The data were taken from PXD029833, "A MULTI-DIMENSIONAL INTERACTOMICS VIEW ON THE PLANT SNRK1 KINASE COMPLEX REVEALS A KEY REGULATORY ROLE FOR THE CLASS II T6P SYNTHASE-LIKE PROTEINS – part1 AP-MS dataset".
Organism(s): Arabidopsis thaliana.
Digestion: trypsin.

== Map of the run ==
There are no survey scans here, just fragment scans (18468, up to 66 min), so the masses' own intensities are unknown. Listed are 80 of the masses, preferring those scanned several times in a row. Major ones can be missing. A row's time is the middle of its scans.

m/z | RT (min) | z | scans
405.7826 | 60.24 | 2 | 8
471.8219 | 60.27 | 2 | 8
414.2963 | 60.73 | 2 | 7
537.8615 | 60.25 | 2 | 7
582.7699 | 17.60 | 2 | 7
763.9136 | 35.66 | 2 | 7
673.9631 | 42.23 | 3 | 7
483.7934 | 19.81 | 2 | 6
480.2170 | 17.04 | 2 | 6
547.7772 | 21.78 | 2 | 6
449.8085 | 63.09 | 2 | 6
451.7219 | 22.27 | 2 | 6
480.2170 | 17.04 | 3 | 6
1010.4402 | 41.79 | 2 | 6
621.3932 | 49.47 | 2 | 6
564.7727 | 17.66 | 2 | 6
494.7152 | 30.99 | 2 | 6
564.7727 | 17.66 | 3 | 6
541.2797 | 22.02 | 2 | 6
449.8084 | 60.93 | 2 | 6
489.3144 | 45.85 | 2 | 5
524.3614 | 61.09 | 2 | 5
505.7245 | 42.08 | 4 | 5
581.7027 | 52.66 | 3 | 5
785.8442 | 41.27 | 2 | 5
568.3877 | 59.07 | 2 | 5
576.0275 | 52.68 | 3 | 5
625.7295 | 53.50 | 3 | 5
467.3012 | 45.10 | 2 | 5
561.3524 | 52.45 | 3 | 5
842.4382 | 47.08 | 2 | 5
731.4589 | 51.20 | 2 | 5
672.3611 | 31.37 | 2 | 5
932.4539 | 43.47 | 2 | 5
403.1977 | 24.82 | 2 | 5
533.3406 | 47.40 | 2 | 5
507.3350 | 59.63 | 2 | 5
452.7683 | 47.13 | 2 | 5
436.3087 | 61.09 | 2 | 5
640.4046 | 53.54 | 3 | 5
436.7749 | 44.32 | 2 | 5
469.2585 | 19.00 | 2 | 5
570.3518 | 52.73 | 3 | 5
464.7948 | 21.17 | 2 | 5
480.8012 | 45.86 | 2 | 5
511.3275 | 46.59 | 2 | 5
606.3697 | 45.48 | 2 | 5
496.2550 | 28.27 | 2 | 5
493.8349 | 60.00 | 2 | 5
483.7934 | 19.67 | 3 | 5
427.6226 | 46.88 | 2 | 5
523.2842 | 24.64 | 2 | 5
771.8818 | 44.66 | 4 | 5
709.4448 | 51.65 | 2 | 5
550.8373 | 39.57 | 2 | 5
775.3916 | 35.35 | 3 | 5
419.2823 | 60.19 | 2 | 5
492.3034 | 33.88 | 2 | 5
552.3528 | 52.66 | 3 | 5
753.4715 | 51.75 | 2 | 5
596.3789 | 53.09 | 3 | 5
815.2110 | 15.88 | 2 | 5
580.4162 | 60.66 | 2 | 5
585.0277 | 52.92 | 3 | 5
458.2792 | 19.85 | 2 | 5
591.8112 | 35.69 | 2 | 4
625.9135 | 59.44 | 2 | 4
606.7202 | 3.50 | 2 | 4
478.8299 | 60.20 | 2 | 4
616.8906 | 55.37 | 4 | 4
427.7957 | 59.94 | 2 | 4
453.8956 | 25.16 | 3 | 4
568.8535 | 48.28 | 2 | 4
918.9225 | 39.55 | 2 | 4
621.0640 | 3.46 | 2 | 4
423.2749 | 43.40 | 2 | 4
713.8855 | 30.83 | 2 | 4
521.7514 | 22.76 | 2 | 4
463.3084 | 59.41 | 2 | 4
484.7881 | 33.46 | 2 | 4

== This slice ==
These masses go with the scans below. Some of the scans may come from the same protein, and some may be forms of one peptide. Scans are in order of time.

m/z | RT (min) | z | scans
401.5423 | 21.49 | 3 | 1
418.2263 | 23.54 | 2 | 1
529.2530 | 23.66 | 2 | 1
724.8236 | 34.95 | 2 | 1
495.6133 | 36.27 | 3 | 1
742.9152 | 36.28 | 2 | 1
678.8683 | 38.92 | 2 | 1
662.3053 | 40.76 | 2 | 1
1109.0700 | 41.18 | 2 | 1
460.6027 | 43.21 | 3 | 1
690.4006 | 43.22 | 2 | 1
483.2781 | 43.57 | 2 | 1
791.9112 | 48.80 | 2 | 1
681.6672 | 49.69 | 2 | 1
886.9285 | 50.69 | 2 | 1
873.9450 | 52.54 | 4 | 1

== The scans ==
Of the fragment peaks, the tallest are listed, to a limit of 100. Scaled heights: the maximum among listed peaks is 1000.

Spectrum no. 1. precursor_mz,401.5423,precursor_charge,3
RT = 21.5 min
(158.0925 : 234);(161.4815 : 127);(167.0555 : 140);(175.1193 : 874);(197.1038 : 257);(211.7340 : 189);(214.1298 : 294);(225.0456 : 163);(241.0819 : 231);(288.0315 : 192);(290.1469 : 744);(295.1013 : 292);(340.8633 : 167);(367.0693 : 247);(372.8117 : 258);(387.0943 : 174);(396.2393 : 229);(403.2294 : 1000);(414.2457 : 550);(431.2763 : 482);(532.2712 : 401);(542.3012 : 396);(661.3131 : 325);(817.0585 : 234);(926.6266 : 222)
First choice: GRLSQEEIDR 99%
From: Heat shock 70 kDa protein BIP2 (BIP2, Q39043) (or a close relative)
Peaks accounted for: 158.0925 = y1-NH3, 175.1193 = y1, 197.1038 = b2-NH3, 214.1298 = b2, 290.1469 = y2, 396.2393 = b4-H2O, 403.2294 = y3, 414.2457 = b4, 532.2712 = y4, 542.3012 = b5, 661.3131 = y5

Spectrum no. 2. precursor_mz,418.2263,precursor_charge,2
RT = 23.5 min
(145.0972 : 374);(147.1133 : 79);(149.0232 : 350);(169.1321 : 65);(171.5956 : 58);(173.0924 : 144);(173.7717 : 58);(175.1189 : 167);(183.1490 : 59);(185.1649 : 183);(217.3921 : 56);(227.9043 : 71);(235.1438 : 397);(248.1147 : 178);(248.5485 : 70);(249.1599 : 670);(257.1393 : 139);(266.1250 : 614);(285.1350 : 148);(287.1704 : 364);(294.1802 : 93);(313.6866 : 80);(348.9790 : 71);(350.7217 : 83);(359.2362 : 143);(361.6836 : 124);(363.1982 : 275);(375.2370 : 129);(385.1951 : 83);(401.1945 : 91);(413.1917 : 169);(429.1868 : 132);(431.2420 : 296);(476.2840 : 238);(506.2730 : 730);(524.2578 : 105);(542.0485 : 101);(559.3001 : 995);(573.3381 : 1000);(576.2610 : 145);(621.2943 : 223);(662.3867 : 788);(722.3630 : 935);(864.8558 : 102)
First choice: LYGAHFK 95%
From: DEAD-box ATP-dependent RNA helicase 5 (RH5, Q9C551)
Peaks accounted for: 147.1133 = y1, 249.1599 = a2, 266.1250 = GAH internal, 294.1802 = y2, 361.6836 = y6^2, 413.1917 = GAHF internal, 429.1868 = YGAH internal, 431.2420 = y3, 524.2578 = b5-H2O, 559.3001 = y5, 722.3630 = y6

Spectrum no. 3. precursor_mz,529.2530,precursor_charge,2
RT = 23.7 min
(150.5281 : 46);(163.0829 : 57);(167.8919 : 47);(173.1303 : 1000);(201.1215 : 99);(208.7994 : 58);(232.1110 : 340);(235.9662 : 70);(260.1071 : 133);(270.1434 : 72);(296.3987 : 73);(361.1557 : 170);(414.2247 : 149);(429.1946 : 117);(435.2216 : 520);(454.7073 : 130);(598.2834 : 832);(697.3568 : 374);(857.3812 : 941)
First choice: SIC[Carbamidomethyl]VYGGSSK 90%
From: DEAD-box ATP-dependent RNA helicase 5 (RH5, Q9C551)
Peaks accounted for: 173.1303 = a2, 201.1215 = b2, 232.1110 = C[Carbamidomethyl]V-CO internal, 260.1071 = C[Carbamidomethyl]V internal, 361.1557 = b3, 429.1946 = y8^2, 435.2216 = y5, 598.2834 = y6, 697.3568 = y7, 857.3812 = y8

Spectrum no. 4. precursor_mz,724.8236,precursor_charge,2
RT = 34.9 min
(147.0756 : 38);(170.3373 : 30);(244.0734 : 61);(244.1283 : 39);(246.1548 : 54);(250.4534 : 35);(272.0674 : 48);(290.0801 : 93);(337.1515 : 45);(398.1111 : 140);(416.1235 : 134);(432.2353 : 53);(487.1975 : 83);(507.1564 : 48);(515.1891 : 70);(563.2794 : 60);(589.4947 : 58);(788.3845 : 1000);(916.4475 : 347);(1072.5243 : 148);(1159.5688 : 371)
First choice: EC[Carbamidomethyl]SGVQPQMWAR 99%
From: NADH dehydrogenase [ubiquinone] 1 alpha subcomplex subunit 2 (At5g47890, Q9FIJ2)
Peaks accounted for: 244.1283 = SGV internal, 246.1548 = y2, 272.0674 = b2-H2O, 290.0801 = b2, 416.1235 = b4-H2O, 432.2353 = y3, 515.1891 = b5-H2O, 563.2794 = y4, 788.3845 = y6, 916.4475 = y7, 1072.5243 = y9, 1159.5688 = y10

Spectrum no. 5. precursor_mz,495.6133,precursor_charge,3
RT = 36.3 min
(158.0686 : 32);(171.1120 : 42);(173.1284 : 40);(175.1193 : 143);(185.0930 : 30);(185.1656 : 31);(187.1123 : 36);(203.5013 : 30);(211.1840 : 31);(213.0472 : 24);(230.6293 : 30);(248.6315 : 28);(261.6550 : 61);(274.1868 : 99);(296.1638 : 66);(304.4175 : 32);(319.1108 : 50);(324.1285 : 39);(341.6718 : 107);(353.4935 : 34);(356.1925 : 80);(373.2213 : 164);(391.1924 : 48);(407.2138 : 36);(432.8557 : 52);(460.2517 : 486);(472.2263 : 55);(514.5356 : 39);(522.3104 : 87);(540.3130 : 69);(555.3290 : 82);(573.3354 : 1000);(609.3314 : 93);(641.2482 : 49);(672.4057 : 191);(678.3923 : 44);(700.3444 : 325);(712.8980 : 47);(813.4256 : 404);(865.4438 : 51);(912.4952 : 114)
First choice: KVNPTC[Carbamidomethyl]LVLSPTR 99%
From: DEAD-box ATP-dependent RNA helicase 5 (RH5, Q9C551)
Peaks accounted for: 175.1193 = y1, 185.0930 = SP internal, 187.1123 = y3^2, 230.6293 = y4^2, 261.6550 = b5-H2O^2, 341.6718 = b6-H2O^2, 356.1925 = y3-NH3, 373.2213 = y3, 407.2138 = b7^2, 460.2517 = y4, 522.3104 = b5-H2O, 540.3130 = b5, 555.3290 = y5-H2O, 573.3354 = y5, 672.4057 = y6, 700.3444 = b6, 813.4256 = b7, 912.4952 = b8

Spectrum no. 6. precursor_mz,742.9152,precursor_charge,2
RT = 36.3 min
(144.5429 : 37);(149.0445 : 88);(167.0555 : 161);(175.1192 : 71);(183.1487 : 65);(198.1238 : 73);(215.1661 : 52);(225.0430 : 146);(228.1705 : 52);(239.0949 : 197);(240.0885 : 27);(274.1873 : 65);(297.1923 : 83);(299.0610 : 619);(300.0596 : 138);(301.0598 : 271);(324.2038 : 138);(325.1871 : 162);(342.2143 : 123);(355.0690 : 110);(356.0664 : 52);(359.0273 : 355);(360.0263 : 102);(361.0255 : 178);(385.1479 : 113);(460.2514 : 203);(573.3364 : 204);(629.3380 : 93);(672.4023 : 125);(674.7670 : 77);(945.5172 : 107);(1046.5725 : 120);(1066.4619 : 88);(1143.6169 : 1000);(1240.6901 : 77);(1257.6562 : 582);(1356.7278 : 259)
The same neutral mass as scan 5, in a different charge state and at about the same time. The peaks in common include that scan's y1, y4, y5 and y6.
First choice: KVNPTC[Carbamidomethyl]LVLSPTR 99%
From: DEAD-box ATP-dependent RNA helicase 5 (RH5, Q9C551)
Peaks accounted for: 175.1192 = y1, 228.1705 = b2, 324.2038 = b3-H2O, 325.1871 = b3-NH3, 342.2143 = b3, 460.2514 = y4, 573.3364 = y5, 629.3380 = y11^2, 672.4023 = y6, 945.5172 = y8, 1046.5725 = y9, 1143.6169 = y10, 1257.6562 = y11, 1356.7278 = y12

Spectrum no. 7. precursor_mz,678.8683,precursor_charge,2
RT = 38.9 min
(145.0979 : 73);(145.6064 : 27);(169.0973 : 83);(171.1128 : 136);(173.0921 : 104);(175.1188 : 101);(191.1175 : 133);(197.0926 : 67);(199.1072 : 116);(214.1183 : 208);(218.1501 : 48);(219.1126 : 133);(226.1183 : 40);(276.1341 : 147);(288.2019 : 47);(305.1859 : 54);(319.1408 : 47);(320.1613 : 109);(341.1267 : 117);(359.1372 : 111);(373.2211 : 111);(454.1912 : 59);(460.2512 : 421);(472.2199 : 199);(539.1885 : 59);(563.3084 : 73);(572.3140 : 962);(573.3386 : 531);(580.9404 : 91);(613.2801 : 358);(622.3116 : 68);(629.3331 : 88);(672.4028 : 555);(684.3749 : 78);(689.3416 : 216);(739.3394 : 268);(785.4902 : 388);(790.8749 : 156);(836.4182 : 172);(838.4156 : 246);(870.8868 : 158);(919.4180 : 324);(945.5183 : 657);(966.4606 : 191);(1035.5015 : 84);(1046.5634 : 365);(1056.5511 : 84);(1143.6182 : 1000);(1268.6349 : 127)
Compared with scan 6, this peptide measures about 128.09 Da lighter. Recurring here: scan 6's y1, y4, y5, y6, y8, y9, y10 and y11^2. Moved by the same mass: scan 6's b3 to 214.1183 (b2 here).
First choice: VNPTC[Carbamidomethyl]LVLSPTR 99%
From: DEAD-box ATP-dependent RNA helicase 5 (RH5, Q9C551)
Peaks accounted for: 171.1128 = PT-CO internal, 175.1188 = y1, 197.0926 = b2-NH3, 199.1072 = PT internal, 214.1183 = b2, 341.1267 = PTC[Carbamidomethyl]-H2O internal, 359.1372 = PTC[Carbamidomethyl] internal, 373.2211 = y3, 460.2512 = y4, 472.2199 = PTC[Carbamidomethyl]L internal, 563.3084 = y10-H2O^2, 572.3140 = y10^2, 573.3386 = y5, 629.3331 = y11^2, 672.4028 = y6, 684.3749 = PTC[Carbamidomethyl]LVL internal, 785.4902 = y7, 945.5183 = y8, 1046.5634 = y9, 1143.6182 = y10

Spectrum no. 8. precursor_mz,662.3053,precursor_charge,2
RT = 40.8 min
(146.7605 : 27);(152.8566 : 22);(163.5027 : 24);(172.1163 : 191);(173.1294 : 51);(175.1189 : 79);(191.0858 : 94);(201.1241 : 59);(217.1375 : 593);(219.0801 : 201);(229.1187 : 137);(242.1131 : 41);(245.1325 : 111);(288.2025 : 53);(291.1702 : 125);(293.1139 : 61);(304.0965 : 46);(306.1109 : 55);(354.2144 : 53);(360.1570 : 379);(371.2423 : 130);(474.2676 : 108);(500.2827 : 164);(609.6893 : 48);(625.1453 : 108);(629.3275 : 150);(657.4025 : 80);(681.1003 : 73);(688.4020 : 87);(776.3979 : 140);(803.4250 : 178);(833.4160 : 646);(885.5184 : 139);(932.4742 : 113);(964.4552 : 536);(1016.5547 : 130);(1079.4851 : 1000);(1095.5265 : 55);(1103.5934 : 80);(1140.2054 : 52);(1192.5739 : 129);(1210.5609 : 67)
First choice: MLDMGFEEPVR 99%
From: DEAD-box ATP-dependent RNA helicase 5 (RH5, Q9C551)
Peaks accounted for: 175.1189 = y1, 201.1241 = LD-CO internal, 217.1375 = a2, 229.1187 = LD internal, 245.1325 = b2, 304.0965 = DMG internal, 354.2144 = y3-NH3, 360.1570 = b3, 371.2423 = y3, 500.2827 = y4, 629.3275 = y5, 776.3979 = y6, 833.4160 = y7, 964.4552 = y8, 1079.4851 = y9, 1192.5739 = y10
Looks chimeric with: M[Oxidation]ASMIDQLQLR/2 at m/z 661.33, with 219.0801 = b2, 288.2025 = y2, 306.1109 = b3, 657.4025 = y5, 885.5184 = y7, 1016.5547 = y8, 1103.5934 = y9

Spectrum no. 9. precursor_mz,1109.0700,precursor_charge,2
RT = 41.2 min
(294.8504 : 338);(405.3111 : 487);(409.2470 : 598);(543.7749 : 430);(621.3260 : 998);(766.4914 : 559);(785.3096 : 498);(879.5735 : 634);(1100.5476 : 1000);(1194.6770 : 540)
First choice: RVAQLVVLAEDC[Carbamidomethyl]NQPDYVK 90%
From: Small ribosomal subunit protein eS12z (RPS12A, Q9S9P1)
Peaks accounted for: 409.2470 = y3, 621.3260 = y5, 766.4914 = b7, 879.5735 = b8, 1100.5476 = precursor-NH3^2, 1194.6770 = b11

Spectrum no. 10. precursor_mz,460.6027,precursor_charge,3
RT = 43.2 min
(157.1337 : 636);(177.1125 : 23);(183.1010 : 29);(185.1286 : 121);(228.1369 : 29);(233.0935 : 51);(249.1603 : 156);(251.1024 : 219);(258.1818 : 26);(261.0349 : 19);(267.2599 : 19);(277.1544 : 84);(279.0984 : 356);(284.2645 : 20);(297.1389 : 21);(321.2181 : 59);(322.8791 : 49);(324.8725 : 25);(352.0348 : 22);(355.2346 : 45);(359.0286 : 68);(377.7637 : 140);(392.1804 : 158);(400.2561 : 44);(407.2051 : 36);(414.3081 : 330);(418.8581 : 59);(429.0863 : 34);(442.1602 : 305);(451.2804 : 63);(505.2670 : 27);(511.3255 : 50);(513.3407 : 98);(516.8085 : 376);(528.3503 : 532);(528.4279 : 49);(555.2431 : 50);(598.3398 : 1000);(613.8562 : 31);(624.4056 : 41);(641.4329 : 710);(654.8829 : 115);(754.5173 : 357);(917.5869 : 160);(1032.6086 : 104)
First choice: ALYDYLLNPK[Trimethyl]K 80%; alternatively ALYDYLLNPKK[Trimethyl] 5%
From: Cytochrome c-1 (CYTC-1, O23138)
Peaks accounted for under the best match: 157.1337 = a2, 185.1286 = b2, 249.1603 = LY-CO internal, 251.1024 = YD-CO internal, 277.1544 = LY internal, 279.0984 = YD internal, 321.2181 = y5^2, 377.7637 = y6^2, 392.1804 = LYD internal, 414.3081 = y3, 442.1602 = YDY internal, 505.2670 = DYLL internal, 511.3255 = y4-NH3, 516.8085 = y8^2, 528.3503 = y4, 555.2431 = LYDY internal, 598.3398 = y9^2, 624.4056 = y5-NH3, 641.4329 = y5, 654.8829 = y10^2, 754.5173 = y6, 917.5869 = y7, 1032.6086 = y8

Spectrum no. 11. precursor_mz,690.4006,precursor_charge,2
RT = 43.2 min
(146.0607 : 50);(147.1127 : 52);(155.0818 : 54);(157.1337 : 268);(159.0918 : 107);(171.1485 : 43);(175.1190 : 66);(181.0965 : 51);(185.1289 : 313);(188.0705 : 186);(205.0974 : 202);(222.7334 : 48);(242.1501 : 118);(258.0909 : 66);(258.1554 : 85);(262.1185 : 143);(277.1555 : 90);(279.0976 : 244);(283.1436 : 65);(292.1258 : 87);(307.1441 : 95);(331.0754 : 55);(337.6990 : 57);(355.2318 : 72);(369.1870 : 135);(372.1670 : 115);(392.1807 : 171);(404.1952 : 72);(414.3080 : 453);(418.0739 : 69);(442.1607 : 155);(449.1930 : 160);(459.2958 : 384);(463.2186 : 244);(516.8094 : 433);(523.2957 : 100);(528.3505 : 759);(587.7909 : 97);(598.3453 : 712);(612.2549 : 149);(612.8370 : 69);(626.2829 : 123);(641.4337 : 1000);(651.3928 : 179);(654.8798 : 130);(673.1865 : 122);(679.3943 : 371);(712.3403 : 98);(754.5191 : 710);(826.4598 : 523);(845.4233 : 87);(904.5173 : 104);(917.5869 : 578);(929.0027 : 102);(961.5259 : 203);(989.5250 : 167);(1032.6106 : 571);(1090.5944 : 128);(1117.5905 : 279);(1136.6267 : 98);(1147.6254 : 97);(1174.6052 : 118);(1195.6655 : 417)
First choice: ALYDYLLNPK[Trimethyl]K 85%
From: Cytochrome c-1 (CYTC-1, O23138)
Peaks accounted for: 147.1127 = y1, 157.1337 = a2, 185.1289 = b2, 277.1555 = LY internal, 279.0976 = YD internal, 392.1807 = LYD internal, 414.3080 = y3, 442.1607 = YDY internal, 459.2958 = y7^2, 463.2186 = b4, 516.8094 = y8^2, 528.3505 = y4, 598.3453 = y9^2, 626.2829 = b5, 641.4337 = y5, 654.8798 = y10^2, 754.5191 = y6, 917.5869 = y7, 1032.6106 = y8, 1195.6655 = y9

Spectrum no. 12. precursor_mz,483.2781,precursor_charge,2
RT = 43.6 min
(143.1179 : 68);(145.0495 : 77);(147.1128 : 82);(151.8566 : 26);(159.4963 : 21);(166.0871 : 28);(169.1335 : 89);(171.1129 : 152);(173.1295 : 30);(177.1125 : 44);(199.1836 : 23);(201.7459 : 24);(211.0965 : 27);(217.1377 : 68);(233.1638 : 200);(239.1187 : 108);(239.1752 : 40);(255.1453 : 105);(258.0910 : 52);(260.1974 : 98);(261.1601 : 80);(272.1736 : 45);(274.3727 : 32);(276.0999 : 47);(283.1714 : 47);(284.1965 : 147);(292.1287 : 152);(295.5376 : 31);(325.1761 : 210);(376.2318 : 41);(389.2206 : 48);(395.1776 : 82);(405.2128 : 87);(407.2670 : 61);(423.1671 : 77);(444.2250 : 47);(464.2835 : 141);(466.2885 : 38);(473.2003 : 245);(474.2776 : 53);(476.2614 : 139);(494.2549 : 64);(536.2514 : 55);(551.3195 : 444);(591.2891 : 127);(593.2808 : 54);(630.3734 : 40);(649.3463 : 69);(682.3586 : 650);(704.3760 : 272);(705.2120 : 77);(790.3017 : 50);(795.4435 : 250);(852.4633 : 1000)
First choice: LGLMSGFIK 99%
From: Dihydrolipoyllysine-residue succinyltransferase component of 2-oxoglutarate dehydrogenase complex 1, mitochondrial (At5g55070, Q9FLQ4) (or a close relative)
Peaks accounted for: 143.1179 = a2, 147.1128 = y1, 171.1129 = b2, 233.1638 = FI-CO internal, 258.0910 = MSG-H2O internal, 260.1974 = y2, 261.1601 = FI internal, 276.0999 = MSG internal, 284.1965 = b3, 292.1287 = SGF internal, 389.2206 = y7-H2O^2, 405.2128 = SGFI internal, 407.2670 = y3, 423.1671 = MSGF internal, 464.2835 = y4, 474.2776 = precursor-H2O^2, 551.3195 = y5, 682.3586 = y6, 795.4435 = y7, 852.4633 = y8

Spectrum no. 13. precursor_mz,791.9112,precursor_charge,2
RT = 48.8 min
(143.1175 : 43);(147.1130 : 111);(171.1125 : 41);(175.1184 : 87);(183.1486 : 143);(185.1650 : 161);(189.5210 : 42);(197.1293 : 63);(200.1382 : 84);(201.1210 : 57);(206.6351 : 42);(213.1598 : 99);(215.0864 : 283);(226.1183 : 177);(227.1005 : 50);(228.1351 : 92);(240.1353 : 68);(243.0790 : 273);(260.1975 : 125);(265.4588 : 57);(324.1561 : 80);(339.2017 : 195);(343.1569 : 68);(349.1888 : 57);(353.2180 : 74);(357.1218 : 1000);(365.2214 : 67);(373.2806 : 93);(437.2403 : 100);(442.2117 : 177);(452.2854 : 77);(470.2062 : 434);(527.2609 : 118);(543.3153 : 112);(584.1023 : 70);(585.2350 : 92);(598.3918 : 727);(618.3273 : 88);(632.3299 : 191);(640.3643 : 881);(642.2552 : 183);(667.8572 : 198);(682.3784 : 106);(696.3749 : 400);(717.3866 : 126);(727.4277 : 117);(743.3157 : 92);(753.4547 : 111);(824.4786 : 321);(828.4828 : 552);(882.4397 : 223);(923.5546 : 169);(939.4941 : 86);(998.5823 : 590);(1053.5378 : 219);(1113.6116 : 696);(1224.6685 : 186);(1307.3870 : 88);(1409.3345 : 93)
First choice: C[Pyro-carbamidomethyl]VNLDGLTEPQILK 75%
From: NADH dehydrogenase [ubiquinone] 1 alpha subcomplex subunit 2 (At5g47890, Q9FIJ2), if the peptide is right
Peaks accounted for: 143.1175 = GL-CO internal, 147.1130 = y1, 171.1125 = GL internal, 200.1382 = NL-CO internal, 215.0864 = a2, 226.1183 = PQ internal, 227.1005 = EP internal, 228.1351 = NL internal, 243.0790 = b2, 260.1975 = y2, 339.2017 = PQI internal, 357.1218 = b3, 373.2806 = y3, 442.2117 = a4, 452.2854 = PQIL internal, 470.2062 = b4, 585.2350 = b5, 598.3918 = y5, 642.2552 = b6, 727.4277 = y6, 828.4828 = y7, 923.5546 = y8-H2O, 998.5823 = y9, 1113.6116 = y10

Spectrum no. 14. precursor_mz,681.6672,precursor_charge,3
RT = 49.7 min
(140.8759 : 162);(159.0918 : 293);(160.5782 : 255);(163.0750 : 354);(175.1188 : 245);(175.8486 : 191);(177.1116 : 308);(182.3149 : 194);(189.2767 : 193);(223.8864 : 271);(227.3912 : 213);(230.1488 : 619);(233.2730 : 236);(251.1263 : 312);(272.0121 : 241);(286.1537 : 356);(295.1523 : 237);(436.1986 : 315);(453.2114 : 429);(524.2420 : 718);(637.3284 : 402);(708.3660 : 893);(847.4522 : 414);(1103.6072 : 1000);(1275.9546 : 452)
First choice: VWLGTFETAEEAALAYDR via the M+1 peak 90%
From: Ethylene-responsive transcription factor ERF113 (ERF113, Q9LYU3)
Peaks accounted for: 159.0918 = W immonium, 175.1188 = y1, 286.1537 = b2, 453.2114 = y3, 524.2420 = y4, 637.3284 = y5, 708.3660 = y6

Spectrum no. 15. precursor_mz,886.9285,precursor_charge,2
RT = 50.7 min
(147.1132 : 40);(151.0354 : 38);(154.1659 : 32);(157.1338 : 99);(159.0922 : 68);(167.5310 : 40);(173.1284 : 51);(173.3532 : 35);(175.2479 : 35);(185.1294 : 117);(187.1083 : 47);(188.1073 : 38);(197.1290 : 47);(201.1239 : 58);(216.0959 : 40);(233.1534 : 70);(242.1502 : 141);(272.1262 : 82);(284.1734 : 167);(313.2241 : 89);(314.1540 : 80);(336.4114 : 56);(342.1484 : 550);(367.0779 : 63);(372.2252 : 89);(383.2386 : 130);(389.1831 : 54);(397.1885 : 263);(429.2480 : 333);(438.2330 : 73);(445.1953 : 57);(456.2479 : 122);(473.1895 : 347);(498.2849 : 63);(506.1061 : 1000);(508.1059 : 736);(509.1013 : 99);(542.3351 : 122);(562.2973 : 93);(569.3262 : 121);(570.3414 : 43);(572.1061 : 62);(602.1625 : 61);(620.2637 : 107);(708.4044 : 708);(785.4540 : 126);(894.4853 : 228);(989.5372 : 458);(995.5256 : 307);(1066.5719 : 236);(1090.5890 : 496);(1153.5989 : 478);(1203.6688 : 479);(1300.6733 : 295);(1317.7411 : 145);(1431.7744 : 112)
First choice: [Gln->pyro-Glu]-QMVMFSATWPLDVHK 99%
From: DEAD-box ATP-dependent RNA helicase 5 (RH5, Q9C551)
Peaks accounted for: 147.1132 = y1, 159.0922 = W immonium, 284.1734 = y2, 314.1540 = a3, 342.1484 = b3, 383.2386 = y3, 445.1953 = a4, 473.1895 = b4, 562.2973 = PLDVH internal, 620.2637 = b5, 708.4044 = y6, 894.4853 = y7, 995.5256 = y8, 1066.5719 = y9, 1153.5989 = y10, 1300.6733 = y11
Looks chimeric with: AIGVDILTGFGSVLGPQK/2 at m/z 886.50, with 185.1294 = b2, 242.1502 = b3, 372.2252 = y3, 429.2480 = y4, 456.2479 = b5, 569.3262 = b6, 785.4540 = y8, 989.5372 = y10, 1090.5890 = y11, 1203.6688 = y12

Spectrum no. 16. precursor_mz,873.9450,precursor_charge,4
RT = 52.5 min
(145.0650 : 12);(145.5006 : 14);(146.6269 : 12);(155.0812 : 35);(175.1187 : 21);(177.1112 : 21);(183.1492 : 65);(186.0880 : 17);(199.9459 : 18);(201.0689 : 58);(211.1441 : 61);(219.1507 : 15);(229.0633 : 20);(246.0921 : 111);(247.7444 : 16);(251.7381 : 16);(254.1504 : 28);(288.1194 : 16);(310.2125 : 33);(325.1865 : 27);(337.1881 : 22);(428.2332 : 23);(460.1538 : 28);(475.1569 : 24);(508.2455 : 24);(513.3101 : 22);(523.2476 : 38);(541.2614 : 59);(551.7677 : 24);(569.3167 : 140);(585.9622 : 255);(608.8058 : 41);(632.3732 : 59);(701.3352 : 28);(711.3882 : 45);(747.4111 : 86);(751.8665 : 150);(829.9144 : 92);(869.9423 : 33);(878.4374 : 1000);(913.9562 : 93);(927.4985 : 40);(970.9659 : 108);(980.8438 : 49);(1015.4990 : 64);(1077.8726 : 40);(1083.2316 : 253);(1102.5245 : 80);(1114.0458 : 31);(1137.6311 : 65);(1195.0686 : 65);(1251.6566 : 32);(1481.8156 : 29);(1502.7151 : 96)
First choice: MNPLVSVLHLYDVANAPGVTADISHMDTSAVVR 90%
From: Malate dehydrogenase 1, peroxisomal (PMDH1, O82399)
Peaks accounted for: 155.0812 = PG internal, 175.1187 = y1, 183.1492 = PL-CO internal, 186.0880 = AN internal, 211.1441 = PL internal, 229.0633 = b2-NH3, 246.0921 = b2, 254.1504 = PGV internal, 288.1194 = TAD internal, 310.2125 = PLV internal, 325.1865 = NPL internal, 508.2455 = y9^2, 513.3101 = y5-H2O, 541.2614 = PGVTAD internal, 551.7677 = y10^2, 585.9622 = y17^3, 632.3732 = y6, 701.3352 = y13^2, 747.4111 = y7, 751.8665 = y14^2, 829.9144 = y16^2, 869.9423 = y17-NH3^2, 878.4374 = y8, 913.9562 = y18^2, 970.9659 = y19^2, 1015.4990 = y9, 1083.2316 = y31^3, 1102.5245 = y10, 1195.0686 = y23^2, 1502.7151 = y14

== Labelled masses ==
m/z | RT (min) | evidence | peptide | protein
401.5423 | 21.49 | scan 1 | GRLSQEEIDR | BIP2 (or a close relative)
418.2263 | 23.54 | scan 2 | LYGAHFK | RH5
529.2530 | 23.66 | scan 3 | SIC[Carbamidomethyl]VYGGSSK | RH5
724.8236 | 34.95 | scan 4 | EC[Carbamidomethyl]SGVQPQMWAR | At5g47890
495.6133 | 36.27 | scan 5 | KVNPTC[Carbamidomethyl]LVLSPTR | RH5
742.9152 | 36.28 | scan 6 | KVNPTC[Carbamidomethyl]LVLSPTR | RH5
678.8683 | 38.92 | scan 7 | VNPTC[Carbamidomethyl]LVLSPTR | RH5
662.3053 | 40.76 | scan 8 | MLDMGFEEPVR | RH5
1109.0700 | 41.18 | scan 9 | RVAQLVVLAEDC[Carbamidomethyl]NQPDYVK | RPS12A
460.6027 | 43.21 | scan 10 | ALYDYLLNPK[Trimethyl]K (site uncertain) | CYTC-1
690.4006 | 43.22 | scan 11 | ALYDYLLNPK[Trimethyl]K | CYTC-1
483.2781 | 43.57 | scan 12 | LGLMSGFIK | At5g55070 (or a close relative)
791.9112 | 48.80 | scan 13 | C[Pyro-carbamidomethyl]VNLDGLTEPQILK (uncertain) | At5g47890, if the peptide is right
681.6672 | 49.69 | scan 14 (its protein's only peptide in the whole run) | VWLGTFETAEEAALAYDR via the M+1 peak | ERF113 (rests on one peptide)
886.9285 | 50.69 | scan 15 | [Gln->pyro-Glu]-QMVMFSATWPLDVHK | RH5
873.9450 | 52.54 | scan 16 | MNPLVSVLHLYDVANAPGVTADISHMDTSAVVR | PMDH1

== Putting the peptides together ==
- Scans 2, 3, 5, 6, 7, 8 and 15: 6 peptides of DEAD-box ATP-dependent RNA helicase 5 (RH5, Q9C551). These scans cover residues 189-201, 222-231, 277-287, 298-312 and 510-516 of its 537 residues.